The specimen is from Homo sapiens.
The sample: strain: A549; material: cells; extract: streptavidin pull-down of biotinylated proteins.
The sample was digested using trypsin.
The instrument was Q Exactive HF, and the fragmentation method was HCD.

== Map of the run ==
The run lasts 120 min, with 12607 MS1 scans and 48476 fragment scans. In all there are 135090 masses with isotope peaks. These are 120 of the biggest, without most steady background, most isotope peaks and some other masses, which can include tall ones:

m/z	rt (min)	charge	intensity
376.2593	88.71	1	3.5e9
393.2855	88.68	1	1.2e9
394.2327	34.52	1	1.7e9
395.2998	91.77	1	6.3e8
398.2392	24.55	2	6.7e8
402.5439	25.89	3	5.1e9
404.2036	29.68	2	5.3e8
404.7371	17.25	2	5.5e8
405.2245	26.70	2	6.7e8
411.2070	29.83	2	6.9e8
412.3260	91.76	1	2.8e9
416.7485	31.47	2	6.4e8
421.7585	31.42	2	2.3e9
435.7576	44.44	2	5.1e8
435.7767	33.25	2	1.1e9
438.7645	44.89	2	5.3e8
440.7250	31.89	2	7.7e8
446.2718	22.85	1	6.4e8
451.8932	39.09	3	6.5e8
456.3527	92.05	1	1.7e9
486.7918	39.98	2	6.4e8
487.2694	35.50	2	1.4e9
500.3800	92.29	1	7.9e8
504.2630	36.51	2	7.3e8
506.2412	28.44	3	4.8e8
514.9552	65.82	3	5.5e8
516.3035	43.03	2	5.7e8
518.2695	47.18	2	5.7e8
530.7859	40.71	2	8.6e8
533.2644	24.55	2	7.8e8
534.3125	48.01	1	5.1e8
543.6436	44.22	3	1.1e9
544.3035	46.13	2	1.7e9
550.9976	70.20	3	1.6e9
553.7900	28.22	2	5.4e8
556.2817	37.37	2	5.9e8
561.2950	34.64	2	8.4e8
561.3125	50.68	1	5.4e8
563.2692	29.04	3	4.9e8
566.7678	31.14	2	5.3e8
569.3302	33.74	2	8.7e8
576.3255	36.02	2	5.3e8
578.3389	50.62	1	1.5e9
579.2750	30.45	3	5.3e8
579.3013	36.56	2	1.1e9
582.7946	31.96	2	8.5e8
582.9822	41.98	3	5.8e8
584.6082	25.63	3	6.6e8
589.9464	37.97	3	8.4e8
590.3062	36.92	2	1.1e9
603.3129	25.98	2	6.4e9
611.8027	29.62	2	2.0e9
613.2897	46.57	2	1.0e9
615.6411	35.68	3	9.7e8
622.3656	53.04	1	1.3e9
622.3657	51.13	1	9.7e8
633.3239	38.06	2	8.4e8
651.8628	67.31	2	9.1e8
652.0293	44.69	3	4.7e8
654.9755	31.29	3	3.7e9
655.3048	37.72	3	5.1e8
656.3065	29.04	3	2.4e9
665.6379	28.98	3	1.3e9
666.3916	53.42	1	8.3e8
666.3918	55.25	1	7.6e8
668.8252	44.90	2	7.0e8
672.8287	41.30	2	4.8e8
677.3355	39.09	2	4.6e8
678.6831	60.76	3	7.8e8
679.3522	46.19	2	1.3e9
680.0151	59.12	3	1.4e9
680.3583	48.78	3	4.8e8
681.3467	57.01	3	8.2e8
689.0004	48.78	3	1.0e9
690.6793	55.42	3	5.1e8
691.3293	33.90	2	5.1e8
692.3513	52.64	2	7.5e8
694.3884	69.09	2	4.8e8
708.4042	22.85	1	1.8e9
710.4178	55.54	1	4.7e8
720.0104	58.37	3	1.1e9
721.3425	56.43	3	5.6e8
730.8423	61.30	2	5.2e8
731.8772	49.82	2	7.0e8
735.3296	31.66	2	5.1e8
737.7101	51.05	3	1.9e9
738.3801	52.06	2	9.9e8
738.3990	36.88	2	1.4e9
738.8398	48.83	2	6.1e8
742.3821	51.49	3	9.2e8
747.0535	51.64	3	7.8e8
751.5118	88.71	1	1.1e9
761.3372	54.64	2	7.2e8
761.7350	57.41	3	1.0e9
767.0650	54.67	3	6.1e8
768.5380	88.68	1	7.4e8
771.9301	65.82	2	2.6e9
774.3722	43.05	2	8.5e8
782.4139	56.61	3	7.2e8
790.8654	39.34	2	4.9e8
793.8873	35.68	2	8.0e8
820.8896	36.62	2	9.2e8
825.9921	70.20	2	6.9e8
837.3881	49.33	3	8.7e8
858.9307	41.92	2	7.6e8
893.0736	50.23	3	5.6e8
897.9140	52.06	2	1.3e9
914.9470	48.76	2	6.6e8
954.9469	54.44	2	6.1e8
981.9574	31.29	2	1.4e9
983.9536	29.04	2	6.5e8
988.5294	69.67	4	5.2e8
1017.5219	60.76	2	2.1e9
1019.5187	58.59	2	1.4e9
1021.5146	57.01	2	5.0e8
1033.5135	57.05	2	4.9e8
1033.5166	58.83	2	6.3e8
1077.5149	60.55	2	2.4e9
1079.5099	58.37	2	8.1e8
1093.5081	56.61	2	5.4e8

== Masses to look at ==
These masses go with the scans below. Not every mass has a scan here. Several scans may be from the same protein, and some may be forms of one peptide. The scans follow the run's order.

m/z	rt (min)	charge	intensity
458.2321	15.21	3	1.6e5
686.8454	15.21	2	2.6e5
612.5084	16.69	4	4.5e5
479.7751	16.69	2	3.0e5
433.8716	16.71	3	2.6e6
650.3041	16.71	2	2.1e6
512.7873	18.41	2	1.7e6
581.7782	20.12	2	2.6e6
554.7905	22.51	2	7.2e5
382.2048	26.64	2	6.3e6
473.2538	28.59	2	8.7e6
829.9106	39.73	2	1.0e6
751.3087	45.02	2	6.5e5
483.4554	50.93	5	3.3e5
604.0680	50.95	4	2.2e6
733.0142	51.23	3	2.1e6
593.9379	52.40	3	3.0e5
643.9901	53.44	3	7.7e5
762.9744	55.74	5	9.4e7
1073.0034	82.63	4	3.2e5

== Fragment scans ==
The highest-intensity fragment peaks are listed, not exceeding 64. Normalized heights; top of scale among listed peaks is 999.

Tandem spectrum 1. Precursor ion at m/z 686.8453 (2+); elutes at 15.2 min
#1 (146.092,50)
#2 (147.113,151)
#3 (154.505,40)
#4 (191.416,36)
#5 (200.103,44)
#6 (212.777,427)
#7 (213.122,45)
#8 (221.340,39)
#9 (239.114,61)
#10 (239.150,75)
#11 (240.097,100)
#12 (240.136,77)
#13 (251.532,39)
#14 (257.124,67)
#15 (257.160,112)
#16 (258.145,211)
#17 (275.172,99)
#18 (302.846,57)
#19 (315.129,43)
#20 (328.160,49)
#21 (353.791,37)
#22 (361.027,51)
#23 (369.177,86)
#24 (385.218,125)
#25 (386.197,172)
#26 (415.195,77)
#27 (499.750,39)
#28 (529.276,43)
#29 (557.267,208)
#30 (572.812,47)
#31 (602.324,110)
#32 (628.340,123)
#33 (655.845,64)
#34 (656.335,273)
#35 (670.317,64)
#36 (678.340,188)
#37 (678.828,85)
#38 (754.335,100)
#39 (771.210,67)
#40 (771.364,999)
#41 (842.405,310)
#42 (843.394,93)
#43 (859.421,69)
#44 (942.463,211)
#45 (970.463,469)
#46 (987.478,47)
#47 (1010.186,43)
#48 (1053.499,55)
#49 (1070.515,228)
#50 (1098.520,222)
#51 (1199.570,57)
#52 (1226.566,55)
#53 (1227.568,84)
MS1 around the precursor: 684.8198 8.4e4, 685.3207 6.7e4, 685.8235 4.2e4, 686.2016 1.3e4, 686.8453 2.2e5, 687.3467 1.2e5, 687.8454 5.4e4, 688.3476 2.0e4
Peptide: REEAAVDAQQQK
Match confidence: near certain, 99%
Other candidates: n/a
Peaks accounted for: 147.113 is y1; 200.103 is internal AQ; 257.124 is internal QQ; 257.160 is y2-H2O; 258.145 is y2-NH3; 275.172 is y2; 315.129 is internal DAQ; 328.160 is internal AQQ; 385.218 is y3-H2O; 386.197 is y3-NH3; 415.195 is b3; 529.276 is a5; 557.267 is b5; 602.324 is y5; 628.340 is a6; 656.335 is b6; 678.340 is parent-NH3 2+; 754.335 is b7-NH3; 771.364 is b7; 842.405 is b8; 942.463 is a9; 970.463 is b9; 1070.515 is y10-NH3; 1098.520 is b10; 1199.570 is y11-NH3; 1226.566 is b11

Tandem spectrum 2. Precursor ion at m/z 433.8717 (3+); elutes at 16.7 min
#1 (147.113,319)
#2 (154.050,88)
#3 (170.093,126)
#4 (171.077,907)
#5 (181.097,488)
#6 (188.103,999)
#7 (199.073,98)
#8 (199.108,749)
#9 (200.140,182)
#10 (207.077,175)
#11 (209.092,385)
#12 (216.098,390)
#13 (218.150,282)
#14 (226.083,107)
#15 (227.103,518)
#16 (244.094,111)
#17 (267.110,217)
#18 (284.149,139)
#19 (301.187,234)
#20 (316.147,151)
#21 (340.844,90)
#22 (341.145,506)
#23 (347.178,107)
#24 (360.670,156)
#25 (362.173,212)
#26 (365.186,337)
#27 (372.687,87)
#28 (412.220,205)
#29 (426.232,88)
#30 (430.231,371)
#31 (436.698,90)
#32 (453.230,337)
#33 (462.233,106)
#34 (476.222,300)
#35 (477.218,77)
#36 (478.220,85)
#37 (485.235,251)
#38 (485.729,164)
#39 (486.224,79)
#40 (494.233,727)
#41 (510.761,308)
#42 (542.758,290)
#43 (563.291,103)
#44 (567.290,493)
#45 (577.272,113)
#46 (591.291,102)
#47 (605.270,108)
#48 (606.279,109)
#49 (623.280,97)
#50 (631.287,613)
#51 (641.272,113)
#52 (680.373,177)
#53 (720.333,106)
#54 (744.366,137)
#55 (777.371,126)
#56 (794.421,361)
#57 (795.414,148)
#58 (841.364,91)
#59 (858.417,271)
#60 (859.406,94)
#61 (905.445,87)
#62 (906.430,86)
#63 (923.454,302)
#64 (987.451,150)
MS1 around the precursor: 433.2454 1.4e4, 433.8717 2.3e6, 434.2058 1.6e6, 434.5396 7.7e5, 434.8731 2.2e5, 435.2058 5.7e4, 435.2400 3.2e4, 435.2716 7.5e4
Peptide: NTPENLHEM[Oxidation]AK
Match confidence: near certain, 99%
Other candidates: n/a
Peaks accounted for: 147.113 is y1; 188.103 is a2; 199.073 is b2-NH3; 200.140 is y2-H2O; 216.098 is b2; 218.150 is y2; 284.149 is y5-CH4SO 2+; 301.187 is y3-CH4SO; 316.147 is y5 2+; 341.145 is internal PEN; 362.173 is y9 3+; 365.186 is y3; 372.687 is y6 2+; 430.231 is y4-CH4SO; 476.222 is y4-H2O; 485.235 is y8-H2O 2+; 494.233 is y4; 510.761 is y9-CH4SO 2+; 542.758 is y9 2+; 567.290 is y5-CH4SO; 591.291 is internal PENLH; 631.287 is y5; 680.373 is y6-CH4SO; 720.333 is internal PENLHE; 744.366 is y6; 794.421 is y7-CH4SO; 858.417 is y7; 923.454 is y8-CH4SO; 987.451 is y8

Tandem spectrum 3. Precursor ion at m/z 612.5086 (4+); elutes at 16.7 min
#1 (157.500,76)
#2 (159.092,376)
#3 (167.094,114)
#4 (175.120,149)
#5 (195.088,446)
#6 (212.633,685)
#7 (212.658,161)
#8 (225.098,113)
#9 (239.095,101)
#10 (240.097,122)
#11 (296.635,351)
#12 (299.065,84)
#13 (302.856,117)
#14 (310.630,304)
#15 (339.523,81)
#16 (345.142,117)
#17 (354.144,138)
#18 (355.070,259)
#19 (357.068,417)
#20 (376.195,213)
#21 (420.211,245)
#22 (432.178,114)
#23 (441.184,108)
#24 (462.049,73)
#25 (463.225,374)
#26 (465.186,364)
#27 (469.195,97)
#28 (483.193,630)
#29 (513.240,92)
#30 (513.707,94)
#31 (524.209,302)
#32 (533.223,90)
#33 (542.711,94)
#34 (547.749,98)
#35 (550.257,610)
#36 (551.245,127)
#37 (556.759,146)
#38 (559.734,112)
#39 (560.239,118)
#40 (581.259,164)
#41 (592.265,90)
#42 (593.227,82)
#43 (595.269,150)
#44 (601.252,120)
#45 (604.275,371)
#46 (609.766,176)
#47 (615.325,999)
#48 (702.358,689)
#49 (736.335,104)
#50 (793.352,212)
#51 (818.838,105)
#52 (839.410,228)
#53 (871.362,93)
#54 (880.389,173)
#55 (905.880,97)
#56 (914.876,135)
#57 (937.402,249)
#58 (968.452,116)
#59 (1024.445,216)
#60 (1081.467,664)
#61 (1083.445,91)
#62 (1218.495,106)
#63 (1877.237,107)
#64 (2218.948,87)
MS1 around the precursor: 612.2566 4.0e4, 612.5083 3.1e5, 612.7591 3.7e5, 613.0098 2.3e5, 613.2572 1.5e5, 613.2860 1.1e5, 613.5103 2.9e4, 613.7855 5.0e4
Peptide: no reliable match

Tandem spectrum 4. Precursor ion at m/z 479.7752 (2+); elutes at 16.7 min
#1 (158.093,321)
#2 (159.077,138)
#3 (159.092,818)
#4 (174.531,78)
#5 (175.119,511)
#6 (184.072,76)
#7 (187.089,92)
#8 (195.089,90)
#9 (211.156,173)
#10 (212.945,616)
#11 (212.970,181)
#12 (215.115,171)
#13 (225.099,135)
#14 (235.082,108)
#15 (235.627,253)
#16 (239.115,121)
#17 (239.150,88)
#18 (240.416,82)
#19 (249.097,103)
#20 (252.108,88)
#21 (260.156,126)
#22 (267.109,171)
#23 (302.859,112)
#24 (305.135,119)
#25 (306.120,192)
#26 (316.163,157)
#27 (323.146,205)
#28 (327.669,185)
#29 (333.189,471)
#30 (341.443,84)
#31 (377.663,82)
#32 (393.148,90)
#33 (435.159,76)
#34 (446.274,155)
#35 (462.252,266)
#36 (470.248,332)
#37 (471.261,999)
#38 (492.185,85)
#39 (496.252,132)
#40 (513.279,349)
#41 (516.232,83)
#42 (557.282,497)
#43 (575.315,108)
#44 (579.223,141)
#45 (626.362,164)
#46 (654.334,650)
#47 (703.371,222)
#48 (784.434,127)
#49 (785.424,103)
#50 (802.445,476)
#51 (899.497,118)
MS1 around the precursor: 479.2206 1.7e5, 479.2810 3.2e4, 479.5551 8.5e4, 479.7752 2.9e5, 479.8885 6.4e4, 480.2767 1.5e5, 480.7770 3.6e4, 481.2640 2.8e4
Peptide: RVQELTGR
Match confidence: near certain, 99%
Other candidates: n/a
Peaks accounted for: 158.093 is y1-NH3; 159.077 is internal TG; 175.119 is y1; 215.115 is y2-NH3; 239.150 is b2-NH3; 316.163 is y3-NH3; 333.189 is y3; 446.274 is y4; 471.261 is parent-NH3 2+; 496.252 is b4-NH3; 513.279 is b4; 575.315 is y5; 626.362 is b5; 703.371 is y6; 784.434 is b7; 785.424 is y7-NH3; 802.445 is y7
Probable co-eluting peptide: ANHEGSWPSHGTR, 3+, precursor 479.22. Ions: 323.146 is b3; 470.248 is y4; 557.282 is y5; 654.334 is y6

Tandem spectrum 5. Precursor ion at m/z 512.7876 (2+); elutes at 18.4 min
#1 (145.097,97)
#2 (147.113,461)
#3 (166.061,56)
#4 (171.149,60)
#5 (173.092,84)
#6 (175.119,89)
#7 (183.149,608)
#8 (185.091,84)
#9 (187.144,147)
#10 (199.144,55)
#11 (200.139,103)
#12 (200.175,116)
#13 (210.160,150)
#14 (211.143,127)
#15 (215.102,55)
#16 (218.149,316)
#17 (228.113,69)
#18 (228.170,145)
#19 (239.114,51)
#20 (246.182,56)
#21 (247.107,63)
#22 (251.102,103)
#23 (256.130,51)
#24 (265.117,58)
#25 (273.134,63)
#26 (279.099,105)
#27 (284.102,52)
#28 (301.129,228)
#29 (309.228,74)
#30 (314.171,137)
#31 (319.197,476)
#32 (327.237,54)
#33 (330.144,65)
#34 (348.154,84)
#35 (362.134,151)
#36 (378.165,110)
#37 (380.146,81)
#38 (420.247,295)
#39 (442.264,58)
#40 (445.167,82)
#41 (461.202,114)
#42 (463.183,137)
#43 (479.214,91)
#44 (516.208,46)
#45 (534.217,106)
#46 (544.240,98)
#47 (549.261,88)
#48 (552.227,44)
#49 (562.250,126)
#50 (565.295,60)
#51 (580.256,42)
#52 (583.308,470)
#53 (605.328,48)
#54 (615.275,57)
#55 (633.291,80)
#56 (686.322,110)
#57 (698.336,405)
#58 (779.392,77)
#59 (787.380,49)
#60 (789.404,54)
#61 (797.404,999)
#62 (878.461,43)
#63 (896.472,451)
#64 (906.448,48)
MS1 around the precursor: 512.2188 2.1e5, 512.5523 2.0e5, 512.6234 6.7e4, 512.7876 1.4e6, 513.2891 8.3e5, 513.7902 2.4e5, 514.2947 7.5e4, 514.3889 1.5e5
Peptide: KVVDYTTAK
Match confidence: near certain, 99%
Other candidates: n/a
Peaks accounted for: 145.097 is internal TA-CO; 147.113 is y1; 171.149 is internal VV-CO; 173.092 is internal TA; 199.144 is internal VV; 200.139 is y2-H2O; 200.175 is a2; 210.160 is b2-H2O; 211.143 is b2-NH3; 215.102 is internal VD; 218.149 is y2; 228.170 is b2; 247.107 is internal YT-H2O; 251.102 is internal DY-CO; 265.117 is internal YT; 279.099 is internal DY; 309.228 is b3-H2O; 314.171 is internal VVD; 319.197 is y3; 327.237 is b3; 362.134 is internal DYT-H2O; 378.165 is internal VDY; 380.146 is internal DYT; 420.247 is y4; 442.264 is b4; 479.214 is internal VDYT; 565.295 is y5-H2O; 583.308 is y5; 605.328 is b5; 698.336 is y6; 779.392 is y7-H2O; 797.404 is y7; 878.461 is b8; 896.472 is y8

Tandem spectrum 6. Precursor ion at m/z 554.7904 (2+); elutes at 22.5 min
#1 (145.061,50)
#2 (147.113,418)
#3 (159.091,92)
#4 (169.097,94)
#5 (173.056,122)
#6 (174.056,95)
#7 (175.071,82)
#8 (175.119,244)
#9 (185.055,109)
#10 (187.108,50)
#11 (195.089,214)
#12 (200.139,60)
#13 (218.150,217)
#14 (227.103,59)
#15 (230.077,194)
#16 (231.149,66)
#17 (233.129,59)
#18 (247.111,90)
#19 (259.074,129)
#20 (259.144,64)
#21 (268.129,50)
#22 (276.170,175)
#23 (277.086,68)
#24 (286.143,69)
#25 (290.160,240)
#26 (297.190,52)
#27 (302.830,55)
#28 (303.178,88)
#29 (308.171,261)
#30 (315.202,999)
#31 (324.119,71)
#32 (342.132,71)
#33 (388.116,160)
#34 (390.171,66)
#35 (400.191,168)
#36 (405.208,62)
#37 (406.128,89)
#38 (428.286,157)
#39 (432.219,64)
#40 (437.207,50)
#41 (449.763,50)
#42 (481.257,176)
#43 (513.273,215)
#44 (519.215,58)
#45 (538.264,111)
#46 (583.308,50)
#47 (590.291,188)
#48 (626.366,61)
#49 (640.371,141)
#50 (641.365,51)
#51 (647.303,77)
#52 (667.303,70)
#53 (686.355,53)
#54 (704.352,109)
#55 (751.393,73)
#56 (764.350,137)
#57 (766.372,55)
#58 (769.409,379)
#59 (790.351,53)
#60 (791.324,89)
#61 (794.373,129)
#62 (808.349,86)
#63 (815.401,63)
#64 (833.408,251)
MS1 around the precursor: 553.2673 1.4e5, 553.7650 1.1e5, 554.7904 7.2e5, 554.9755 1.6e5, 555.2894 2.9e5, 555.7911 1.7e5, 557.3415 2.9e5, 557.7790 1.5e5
Peptide: FKEM[Oxidation]ELPAK
Match confidence: near certain, 99%
Other candidates: n/a
Peaks accounted for: 147.113 is y1; 200.139 is y2-H2O; 218.150 is y2; 259.144 is b2-NH3; 276.170 is b2; 297.190 is y3-H2O; 315.202 is y3; 388.116 is internal EM[Oxidation]E-H2O; 390.171 is internal M[Oxidation]EL; 405.208 is b3; 406.128 is internal EM[Oxidation]E; 428.286 is y4; 437.207 is b7-H2O 2+; 481.257 is y8 2+; 686.355 is y6-H2O; 704.352 is y6; 769.409 is y7-CH4SO; 794.373 is b6; 815.401 is y7-H2O; 833.408 is y7

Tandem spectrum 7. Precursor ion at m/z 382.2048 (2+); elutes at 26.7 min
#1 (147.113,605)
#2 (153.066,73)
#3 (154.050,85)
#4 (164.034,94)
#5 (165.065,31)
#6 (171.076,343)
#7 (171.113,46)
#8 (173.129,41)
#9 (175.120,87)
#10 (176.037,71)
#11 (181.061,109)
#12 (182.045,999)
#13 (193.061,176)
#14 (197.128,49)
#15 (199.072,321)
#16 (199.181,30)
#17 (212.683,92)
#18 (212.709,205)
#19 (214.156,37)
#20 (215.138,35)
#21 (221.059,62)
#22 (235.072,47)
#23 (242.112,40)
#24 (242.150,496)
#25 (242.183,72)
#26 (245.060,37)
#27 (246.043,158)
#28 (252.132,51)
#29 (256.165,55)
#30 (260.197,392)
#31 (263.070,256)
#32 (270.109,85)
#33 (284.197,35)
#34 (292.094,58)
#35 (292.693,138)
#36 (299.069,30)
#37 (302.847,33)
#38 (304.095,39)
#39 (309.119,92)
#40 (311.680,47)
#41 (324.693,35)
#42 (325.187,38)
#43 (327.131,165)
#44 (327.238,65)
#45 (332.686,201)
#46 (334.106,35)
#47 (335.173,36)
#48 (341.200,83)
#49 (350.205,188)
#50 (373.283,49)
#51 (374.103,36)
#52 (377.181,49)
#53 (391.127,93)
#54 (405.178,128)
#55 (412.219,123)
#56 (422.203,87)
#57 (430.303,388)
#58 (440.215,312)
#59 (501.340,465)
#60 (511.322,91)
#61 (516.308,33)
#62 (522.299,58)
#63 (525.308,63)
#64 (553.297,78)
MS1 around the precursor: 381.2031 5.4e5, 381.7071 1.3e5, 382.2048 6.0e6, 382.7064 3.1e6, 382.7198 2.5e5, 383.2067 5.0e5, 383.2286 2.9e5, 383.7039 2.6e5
Peptide: DM[Oxidation]AGLLK
Match confidence: very likely, 90%
Other candidates: n/a
Peaks accounted for: 147.113 is y1; 199.072 is b2-CH4SO; 235.072 is a2; 242.150 is internal AGL; 245.060 is b2-H2O; 260.197 is y2; 263.070 is b2; 270.109 is b3-CH4SO; 284.197 is internal GLL; 292.693 is y6-CH4SO 2+; 324.693 is y6 2+; 327.131 is b4-CH4SO; 334.106 is b3; 350.205 is parent-CH4SO 2+; 373.283 is y3; 391.127 is b4; 430.303 is y4; 440.215 is b5-CH4SO; 501.340 is y5; 553.297 is b6-CH4SO

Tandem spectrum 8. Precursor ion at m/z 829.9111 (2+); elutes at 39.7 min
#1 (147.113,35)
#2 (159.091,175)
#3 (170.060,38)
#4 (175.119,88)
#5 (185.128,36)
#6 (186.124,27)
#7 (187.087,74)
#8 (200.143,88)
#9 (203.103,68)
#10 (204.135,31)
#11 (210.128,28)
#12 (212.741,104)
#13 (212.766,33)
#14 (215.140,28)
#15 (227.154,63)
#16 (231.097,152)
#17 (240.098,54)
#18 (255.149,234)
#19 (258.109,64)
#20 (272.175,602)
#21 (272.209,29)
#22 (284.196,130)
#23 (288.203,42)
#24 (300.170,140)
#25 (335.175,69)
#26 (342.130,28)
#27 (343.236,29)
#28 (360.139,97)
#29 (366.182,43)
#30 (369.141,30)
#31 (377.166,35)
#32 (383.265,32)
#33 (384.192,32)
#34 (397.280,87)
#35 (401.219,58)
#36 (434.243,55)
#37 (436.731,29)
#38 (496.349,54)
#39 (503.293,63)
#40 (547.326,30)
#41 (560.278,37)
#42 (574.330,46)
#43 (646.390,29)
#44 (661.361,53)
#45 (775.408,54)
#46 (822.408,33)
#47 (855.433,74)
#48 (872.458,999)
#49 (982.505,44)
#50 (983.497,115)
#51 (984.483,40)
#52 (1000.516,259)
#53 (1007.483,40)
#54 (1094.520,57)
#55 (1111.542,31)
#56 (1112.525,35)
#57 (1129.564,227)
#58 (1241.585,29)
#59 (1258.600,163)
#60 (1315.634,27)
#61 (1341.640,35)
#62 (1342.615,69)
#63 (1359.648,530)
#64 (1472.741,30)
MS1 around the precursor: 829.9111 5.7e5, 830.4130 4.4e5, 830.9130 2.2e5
Peptide: WITEEQPNSATNLR
Match confidence: near certain, 99%
Other candidates: n/a
Peaks accounted for: 159.091 is imm(W); 175.119 is y1; 203.103 is internal TE-CO; 215.140 is internal IT; 231.097 is internal TE; 240.098 is internal EQ-H2O; 258.109 is internal EQ; 272.175 is a2; 288.203 is y2; 300.170 is b2; 342.130 is internal TEE-H2O; 360.139 is internal TEE; 401.219 is b3; 436.731 is y8 2+; 503.293 is y4; 574.330 is y5; 661.361 is y6; 775.408 is y7; 855.433 is y8-NH3; 872.458 is y8; 982.505 is y9-H2O; 983.497 is y9-NH3; 1000.516 is y9; 1111.542 is y10-H2O; 1112.525 is y10-NH3; 1129.564 is y10; 1241.585 is y11-NH3; 1258.600 is y11; 1341.640 is y12-H2O; 1342.615 is y12-NH3; 1359.648 is y12; 1472.741 is y13

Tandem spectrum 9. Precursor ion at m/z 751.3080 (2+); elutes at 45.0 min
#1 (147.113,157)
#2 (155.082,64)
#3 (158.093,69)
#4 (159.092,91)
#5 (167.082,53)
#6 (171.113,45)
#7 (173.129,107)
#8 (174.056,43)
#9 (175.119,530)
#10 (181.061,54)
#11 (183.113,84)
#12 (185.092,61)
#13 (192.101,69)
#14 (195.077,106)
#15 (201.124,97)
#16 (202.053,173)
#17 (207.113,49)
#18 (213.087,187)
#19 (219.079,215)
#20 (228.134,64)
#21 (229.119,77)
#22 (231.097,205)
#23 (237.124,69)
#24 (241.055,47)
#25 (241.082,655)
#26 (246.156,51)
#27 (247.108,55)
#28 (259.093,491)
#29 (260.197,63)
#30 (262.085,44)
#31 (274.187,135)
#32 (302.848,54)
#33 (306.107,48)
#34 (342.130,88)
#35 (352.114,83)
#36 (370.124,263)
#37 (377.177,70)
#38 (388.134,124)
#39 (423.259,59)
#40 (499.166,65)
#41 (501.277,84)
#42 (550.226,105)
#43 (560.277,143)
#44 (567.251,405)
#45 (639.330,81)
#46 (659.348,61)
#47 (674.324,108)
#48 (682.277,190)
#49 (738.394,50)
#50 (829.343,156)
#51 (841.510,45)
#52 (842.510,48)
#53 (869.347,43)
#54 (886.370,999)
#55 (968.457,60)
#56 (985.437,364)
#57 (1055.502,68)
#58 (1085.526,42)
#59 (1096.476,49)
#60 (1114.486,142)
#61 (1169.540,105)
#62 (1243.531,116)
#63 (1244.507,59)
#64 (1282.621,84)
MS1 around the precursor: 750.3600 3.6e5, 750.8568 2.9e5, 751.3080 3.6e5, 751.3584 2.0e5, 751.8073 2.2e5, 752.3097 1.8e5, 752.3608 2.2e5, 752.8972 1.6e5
Peptide: EEEEVGFDW[Trp->Kynurenin]SDR
Match confidence: very likely, 90%
Other candidates: n/a
Peaks accounted for: 158.093 is y1-NH3; 159.092 is imm(W); 175.119 is y1; 201.124 is internal EV-CO; 229.119 is internal EV; 231.097 is a2; 241.082 is b2-H2O; 259.093 is b2; 306.107 is internal DW[Trp->Kynurenin]; 370.124 is b3-H2O; 377.177 is y3; 388.134 is b3; 499.166 is b4-H2O; 550.226 is y4-NH3; 567.251 is y4; 682.277 is y5; 829.343 is y6; 869.347 is y7-NH3; 886.370 is y7; 985.437 is y8; 1096.476 is y9-H2O; 1114.486 is y9; 1243.531 is y10

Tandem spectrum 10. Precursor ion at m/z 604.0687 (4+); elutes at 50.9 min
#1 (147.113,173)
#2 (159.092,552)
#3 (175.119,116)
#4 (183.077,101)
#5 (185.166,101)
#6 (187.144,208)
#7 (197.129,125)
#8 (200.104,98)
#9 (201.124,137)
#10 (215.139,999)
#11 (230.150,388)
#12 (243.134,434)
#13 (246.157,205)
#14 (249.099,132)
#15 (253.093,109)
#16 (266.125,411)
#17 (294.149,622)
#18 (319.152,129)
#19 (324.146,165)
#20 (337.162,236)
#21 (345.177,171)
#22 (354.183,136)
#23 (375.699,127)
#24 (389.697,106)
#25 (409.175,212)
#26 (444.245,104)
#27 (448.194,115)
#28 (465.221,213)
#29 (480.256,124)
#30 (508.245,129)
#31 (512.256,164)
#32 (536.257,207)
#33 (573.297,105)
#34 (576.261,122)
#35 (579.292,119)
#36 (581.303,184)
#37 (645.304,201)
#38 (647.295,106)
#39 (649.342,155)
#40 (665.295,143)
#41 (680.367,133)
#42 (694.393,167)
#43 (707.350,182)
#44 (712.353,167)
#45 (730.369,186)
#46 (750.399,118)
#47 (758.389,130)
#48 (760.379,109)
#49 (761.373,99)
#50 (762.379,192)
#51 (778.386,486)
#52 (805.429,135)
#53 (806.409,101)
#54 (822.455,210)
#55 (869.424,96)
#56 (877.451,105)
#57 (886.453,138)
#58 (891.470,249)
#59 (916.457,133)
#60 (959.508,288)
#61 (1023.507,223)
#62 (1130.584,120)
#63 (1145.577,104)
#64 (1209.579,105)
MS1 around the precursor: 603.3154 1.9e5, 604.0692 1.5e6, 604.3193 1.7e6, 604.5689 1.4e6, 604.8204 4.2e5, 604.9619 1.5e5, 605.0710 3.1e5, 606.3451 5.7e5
Peptide: LEAQHQALVTLWHQLHVDM[Oxidation]K
Match confidence: near certain, 99%
Other candidates: n/a
Peaks accounted for: 147.113 is y1; 159.092 is imm(W); 200.104 is internal AQ; 201.124 is internal VT; 215.139 is a2; 230.150 is y2-CH4SO; 243.134 is b2; 266.125 is internal QH; 294.149 is y2; 324.146 is internal WH; 337.162 is internal AQH; 345.177 is b6-H2O 2+; 389.697 is b7 2+; 409.175 is y3; 444.245 is y4-CH4SO; 465.221 is internal AQHQ; 480.256 is y8-CH4SO 2+; 508.245 is y4; 512.256 is y8 2+; 579.292 is b5; 581.303 is y5-CH4SO; 645.304 is y5; 694.393 is y6-CH4SO; 707.350 is b6; 758.389 is y6; 760.379 is b7-H2O; 778.386 is b7; 869.424 is y7-NH3; 886.453 is y7; 891.470 is b8; 959.508 is y8-CH4SO; 1023.507 is y8; 1209.579 is y9

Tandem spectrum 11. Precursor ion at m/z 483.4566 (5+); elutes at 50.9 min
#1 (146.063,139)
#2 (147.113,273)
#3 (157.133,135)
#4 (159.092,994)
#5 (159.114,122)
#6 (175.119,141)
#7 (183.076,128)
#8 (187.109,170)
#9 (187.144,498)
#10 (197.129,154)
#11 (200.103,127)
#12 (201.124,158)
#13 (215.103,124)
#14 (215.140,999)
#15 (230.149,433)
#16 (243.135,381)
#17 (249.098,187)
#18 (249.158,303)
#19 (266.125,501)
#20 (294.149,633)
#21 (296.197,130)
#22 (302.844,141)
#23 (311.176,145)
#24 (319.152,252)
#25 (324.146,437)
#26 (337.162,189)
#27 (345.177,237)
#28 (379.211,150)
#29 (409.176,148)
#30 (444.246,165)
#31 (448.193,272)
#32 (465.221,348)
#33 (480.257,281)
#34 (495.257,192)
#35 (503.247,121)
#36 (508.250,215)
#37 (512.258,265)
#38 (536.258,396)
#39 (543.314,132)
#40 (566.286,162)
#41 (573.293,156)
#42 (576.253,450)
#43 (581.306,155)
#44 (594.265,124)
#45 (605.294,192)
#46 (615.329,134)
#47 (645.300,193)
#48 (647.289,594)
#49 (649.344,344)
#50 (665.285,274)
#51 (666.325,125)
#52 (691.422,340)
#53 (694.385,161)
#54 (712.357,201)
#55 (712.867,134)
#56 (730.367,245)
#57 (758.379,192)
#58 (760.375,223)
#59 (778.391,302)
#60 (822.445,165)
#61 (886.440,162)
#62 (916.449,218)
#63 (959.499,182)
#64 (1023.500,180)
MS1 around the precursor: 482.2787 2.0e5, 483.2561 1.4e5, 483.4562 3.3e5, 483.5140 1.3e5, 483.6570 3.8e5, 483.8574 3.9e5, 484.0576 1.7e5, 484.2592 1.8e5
The same neutral mass as scan 10, in a different charge state and at about the same time. The peaks in common include that scan's y2, y3, y4, y5, y6, y7, y8 and y8 2+.
Peptide: LEAQHQALVTLWHQLHVDM[Oxidation]K
Match confidence: near certain, 99%
Other candidates: n/a
Peaks accounted for: 147.113 is y1; 159.092 is imm(W); 215.140 is a2; 230.149 is y2-CH4SO; 243.135 is b2; 294.149 is y2; 337.162 is internal AQH; 345.177 is b6-H2O 2+; 379.211 is internal HQL; 409.176 is y3; 444.246 is y4-CH4SO; 465.221 is internal AQHQ; 480.257 is y8-CH4SO 2+; 503.247 is y8-H2O 2+; 508.250 is y4; 512.258 is y8 2+; 573.293 is y9-CH4SO 2+; 581.306 is y5-CH4SO; 605.294 is y9 2+; 645.300 is y5; 694.385 is y6-CH4SO; 712.357 is y11 2+; 758.379 is y6; 760.375 is b7-H2O; 778.391 is b7; 822.445 is y7-CH4SO; 886.440 is y7; 959.499 is y8-CH4SO; 1023.500 is y8

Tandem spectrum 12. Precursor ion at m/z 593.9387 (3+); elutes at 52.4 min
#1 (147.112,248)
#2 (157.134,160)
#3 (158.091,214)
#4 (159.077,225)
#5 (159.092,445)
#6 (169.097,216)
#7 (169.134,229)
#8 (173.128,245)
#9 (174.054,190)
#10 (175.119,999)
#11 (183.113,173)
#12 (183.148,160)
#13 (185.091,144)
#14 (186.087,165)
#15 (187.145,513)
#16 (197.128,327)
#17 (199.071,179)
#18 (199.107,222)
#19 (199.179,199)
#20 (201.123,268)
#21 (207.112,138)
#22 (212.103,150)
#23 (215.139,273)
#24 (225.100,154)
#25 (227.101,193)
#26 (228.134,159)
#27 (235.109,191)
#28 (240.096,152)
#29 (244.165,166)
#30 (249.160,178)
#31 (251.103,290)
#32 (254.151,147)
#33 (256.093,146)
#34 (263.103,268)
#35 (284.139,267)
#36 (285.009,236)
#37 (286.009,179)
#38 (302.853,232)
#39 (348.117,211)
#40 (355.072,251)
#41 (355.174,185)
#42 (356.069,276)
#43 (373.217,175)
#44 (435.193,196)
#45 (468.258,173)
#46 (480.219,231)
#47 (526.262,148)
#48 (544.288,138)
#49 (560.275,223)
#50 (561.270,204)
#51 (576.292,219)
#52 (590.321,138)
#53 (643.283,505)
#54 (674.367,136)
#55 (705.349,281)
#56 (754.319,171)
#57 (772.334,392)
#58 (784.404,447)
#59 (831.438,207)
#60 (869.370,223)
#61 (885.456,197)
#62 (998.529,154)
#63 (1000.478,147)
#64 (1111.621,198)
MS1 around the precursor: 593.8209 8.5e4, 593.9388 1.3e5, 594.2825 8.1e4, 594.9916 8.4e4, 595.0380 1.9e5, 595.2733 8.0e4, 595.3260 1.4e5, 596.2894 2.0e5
Peptide: APWIEQEGPEYW[Trp->Kynurenin]DR
Match confidence: very likely, 90%
Other candidates: n/a
Peaks accounted for: 158.091 is y1-NH3; 159.092 is imm(W); 169.097 is b2; 175.119 is y1; 355.174 is b3; 435.193 is y6 2+; 468.258 is b4; 480.219 is y3; 526.262 is internal PWIE; 643.283 is y4; 754.319 is y5-H2O; 772.334 is y5; 869.370 is y6

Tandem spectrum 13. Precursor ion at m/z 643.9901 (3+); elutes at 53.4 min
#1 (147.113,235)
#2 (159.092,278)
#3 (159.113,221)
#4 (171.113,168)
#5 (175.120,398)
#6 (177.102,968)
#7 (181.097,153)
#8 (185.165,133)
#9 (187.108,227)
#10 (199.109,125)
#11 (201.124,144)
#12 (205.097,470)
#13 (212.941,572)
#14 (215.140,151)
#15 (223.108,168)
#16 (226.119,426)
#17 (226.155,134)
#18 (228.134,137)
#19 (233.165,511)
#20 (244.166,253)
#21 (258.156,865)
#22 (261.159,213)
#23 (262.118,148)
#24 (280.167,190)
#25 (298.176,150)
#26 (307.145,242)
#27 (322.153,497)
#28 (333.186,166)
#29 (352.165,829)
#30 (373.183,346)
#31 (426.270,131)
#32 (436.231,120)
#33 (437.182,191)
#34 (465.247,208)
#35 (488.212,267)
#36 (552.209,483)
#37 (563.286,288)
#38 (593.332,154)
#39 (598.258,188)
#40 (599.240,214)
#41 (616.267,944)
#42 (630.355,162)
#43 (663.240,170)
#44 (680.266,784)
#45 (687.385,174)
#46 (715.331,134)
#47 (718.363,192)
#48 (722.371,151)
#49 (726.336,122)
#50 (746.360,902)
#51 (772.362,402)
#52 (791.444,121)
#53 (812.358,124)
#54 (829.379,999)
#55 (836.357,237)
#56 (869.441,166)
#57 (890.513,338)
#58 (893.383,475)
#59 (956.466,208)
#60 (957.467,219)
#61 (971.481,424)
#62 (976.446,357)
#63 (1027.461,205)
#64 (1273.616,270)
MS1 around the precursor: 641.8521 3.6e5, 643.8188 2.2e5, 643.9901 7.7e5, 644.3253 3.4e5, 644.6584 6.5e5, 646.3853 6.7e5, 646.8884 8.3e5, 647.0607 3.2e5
Peptide: GFFIKPTVFGGVQDDM[Oxidation]R
Match confidence: near certain, 99%
Other candidates: n/a
Peaks accounted for: 175.120 is y1; 177.102 is a2; 205.097 is b2; 258.156 is y2-CH4SO; 262.118 is internal FGG; 280.167 is internal PTV-H2O; 298.176 is internal PTV; 322.153 is y2; 352.165 is b3; 373.183 is y3-CH4SO; 426.270 is internal KPTV; 437.182 is y3; 465.247 is b4; 488.212 is y4-CH4SO; 552.209 is y4; 616.267 is y5-CH4SO; 663.240 is y5-NH3; 680.266 is y5; 772.362 is y7-CH4SO; 791.444 is b7; 829.379 is y8-CH4SO; 836.357 is y7; 890.513 is b8; 893.383 is y8; 976.446 is y9-CH4SO; 1273.616 is y12-CH4SO

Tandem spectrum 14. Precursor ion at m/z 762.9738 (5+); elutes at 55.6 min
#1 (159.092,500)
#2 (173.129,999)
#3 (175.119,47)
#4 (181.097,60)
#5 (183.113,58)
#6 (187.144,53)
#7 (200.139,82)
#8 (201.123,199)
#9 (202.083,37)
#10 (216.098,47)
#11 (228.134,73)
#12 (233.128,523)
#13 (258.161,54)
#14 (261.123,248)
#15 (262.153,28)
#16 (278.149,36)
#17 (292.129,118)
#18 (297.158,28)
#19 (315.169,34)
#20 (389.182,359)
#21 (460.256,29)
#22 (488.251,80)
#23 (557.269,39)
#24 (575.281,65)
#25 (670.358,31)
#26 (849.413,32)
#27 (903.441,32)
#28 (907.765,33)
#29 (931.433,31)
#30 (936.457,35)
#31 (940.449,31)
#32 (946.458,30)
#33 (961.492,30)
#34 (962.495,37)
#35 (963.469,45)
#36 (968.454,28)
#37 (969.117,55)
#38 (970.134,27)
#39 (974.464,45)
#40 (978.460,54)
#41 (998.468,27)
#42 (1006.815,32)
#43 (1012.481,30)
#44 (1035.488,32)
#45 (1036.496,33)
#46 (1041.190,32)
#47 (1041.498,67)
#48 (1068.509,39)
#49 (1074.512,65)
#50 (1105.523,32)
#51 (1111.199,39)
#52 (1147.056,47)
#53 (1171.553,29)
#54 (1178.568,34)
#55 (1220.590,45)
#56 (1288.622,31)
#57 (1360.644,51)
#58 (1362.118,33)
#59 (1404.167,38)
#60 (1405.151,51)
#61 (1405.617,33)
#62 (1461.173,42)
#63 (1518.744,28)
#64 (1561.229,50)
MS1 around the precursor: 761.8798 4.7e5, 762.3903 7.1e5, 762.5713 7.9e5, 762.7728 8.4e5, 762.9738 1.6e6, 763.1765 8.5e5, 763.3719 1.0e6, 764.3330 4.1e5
Peptide: QVALSFAQDFQEAGGSVLTNFEVKGIEM[Oxidation]AKESPSR with an aluminium ion in place of three protons (+23.958 Da); the site is not settled
Match confidence: toss-up, 40%
Other candidates: n/a
Peaks accounted for: 175.119 is y1; 200.139 is a2; 228.134 is b2; 262.153 is y2; 557.269 is y5-H2O; 575.281 is y5; 903.441 is y8-H2O; 931.433 is y16 2+; 1171.553 is y32 3+; 1220.590 is y11; 1288.622 is y24 2+

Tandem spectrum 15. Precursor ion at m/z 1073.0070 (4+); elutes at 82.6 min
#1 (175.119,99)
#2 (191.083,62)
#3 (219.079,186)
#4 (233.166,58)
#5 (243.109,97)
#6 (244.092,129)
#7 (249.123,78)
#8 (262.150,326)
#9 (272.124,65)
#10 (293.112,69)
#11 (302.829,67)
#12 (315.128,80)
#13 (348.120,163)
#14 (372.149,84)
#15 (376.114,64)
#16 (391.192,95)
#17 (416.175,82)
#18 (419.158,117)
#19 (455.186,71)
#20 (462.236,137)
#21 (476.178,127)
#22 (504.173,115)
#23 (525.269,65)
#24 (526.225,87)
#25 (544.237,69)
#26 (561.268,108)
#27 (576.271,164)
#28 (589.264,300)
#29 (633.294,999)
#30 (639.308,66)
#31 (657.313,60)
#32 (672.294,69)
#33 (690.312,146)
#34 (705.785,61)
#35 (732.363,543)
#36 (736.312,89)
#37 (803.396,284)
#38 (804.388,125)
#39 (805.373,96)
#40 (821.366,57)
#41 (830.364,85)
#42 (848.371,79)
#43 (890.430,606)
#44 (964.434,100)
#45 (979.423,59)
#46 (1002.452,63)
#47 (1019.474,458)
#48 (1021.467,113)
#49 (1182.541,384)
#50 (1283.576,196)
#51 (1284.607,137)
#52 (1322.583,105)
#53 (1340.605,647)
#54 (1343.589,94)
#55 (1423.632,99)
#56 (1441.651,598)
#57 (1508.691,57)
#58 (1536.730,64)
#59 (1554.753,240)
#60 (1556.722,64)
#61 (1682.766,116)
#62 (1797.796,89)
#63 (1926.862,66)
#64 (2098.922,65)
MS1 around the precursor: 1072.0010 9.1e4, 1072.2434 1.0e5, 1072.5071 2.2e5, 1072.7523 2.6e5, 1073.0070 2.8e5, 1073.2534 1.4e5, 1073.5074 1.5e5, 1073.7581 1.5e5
Peptide: not identified

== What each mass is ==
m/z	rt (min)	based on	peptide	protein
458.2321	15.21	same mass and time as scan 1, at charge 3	REEAAVDAQQQK	PLEC
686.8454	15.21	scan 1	REEAAVDAQQQK	PLEC
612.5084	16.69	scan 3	unknown	-
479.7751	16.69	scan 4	RVQELTGR	GALE
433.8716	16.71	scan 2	NTPENLHEM[Oxidation]AK	LACTB2
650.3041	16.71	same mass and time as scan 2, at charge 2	NTPENLHEM[Oxidation]AK	LACTB2
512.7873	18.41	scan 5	KVVDYTTAK	RAB1A
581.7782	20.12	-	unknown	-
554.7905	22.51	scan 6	FKEM[Oxidation]ELPAK	PLEC
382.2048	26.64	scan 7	DM[Oxidation]AGLLK	PC
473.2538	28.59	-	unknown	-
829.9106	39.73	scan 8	WITEEQPNSATNLR	AHCTF1
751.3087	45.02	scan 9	EEEEVGFDW[Trp->Kynurenin]SDR	PLEC
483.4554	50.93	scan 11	LEAQHQALVTLWHQLHVDM[Oxidation]K	PLEC
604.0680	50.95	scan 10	LEAQHQALVTLWHQLHVDM[Oxidation]K	PLEC
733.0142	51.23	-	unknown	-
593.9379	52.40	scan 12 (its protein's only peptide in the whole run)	APWIEQEGPEYW[Trp->Kynurenin]DR	HLA-B (rests on one peptide)
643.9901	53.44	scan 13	GFFIKPTVFGGVQDDM[Oxidation]R	ALDH1B1
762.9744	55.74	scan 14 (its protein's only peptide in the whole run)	QVALSFAQDFQEAGGSVLTNFEVKGIEM[Oxidation]AKESPSR plus an aluminium ion in place of three protons (+23.958 Da), site not determined (only a guess)	L2HGDH, if the peptide is right (rests on one peptide)
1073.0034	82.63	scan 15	unknown	-

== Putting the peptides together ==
- Scans 1, 6, 9, 10 and 11: 4 peptides of Plectin (PLEC, Q15149). These scans cover residues 461-469, 773-784, 1009-1028 and 1541-1552 of its 4684 residues.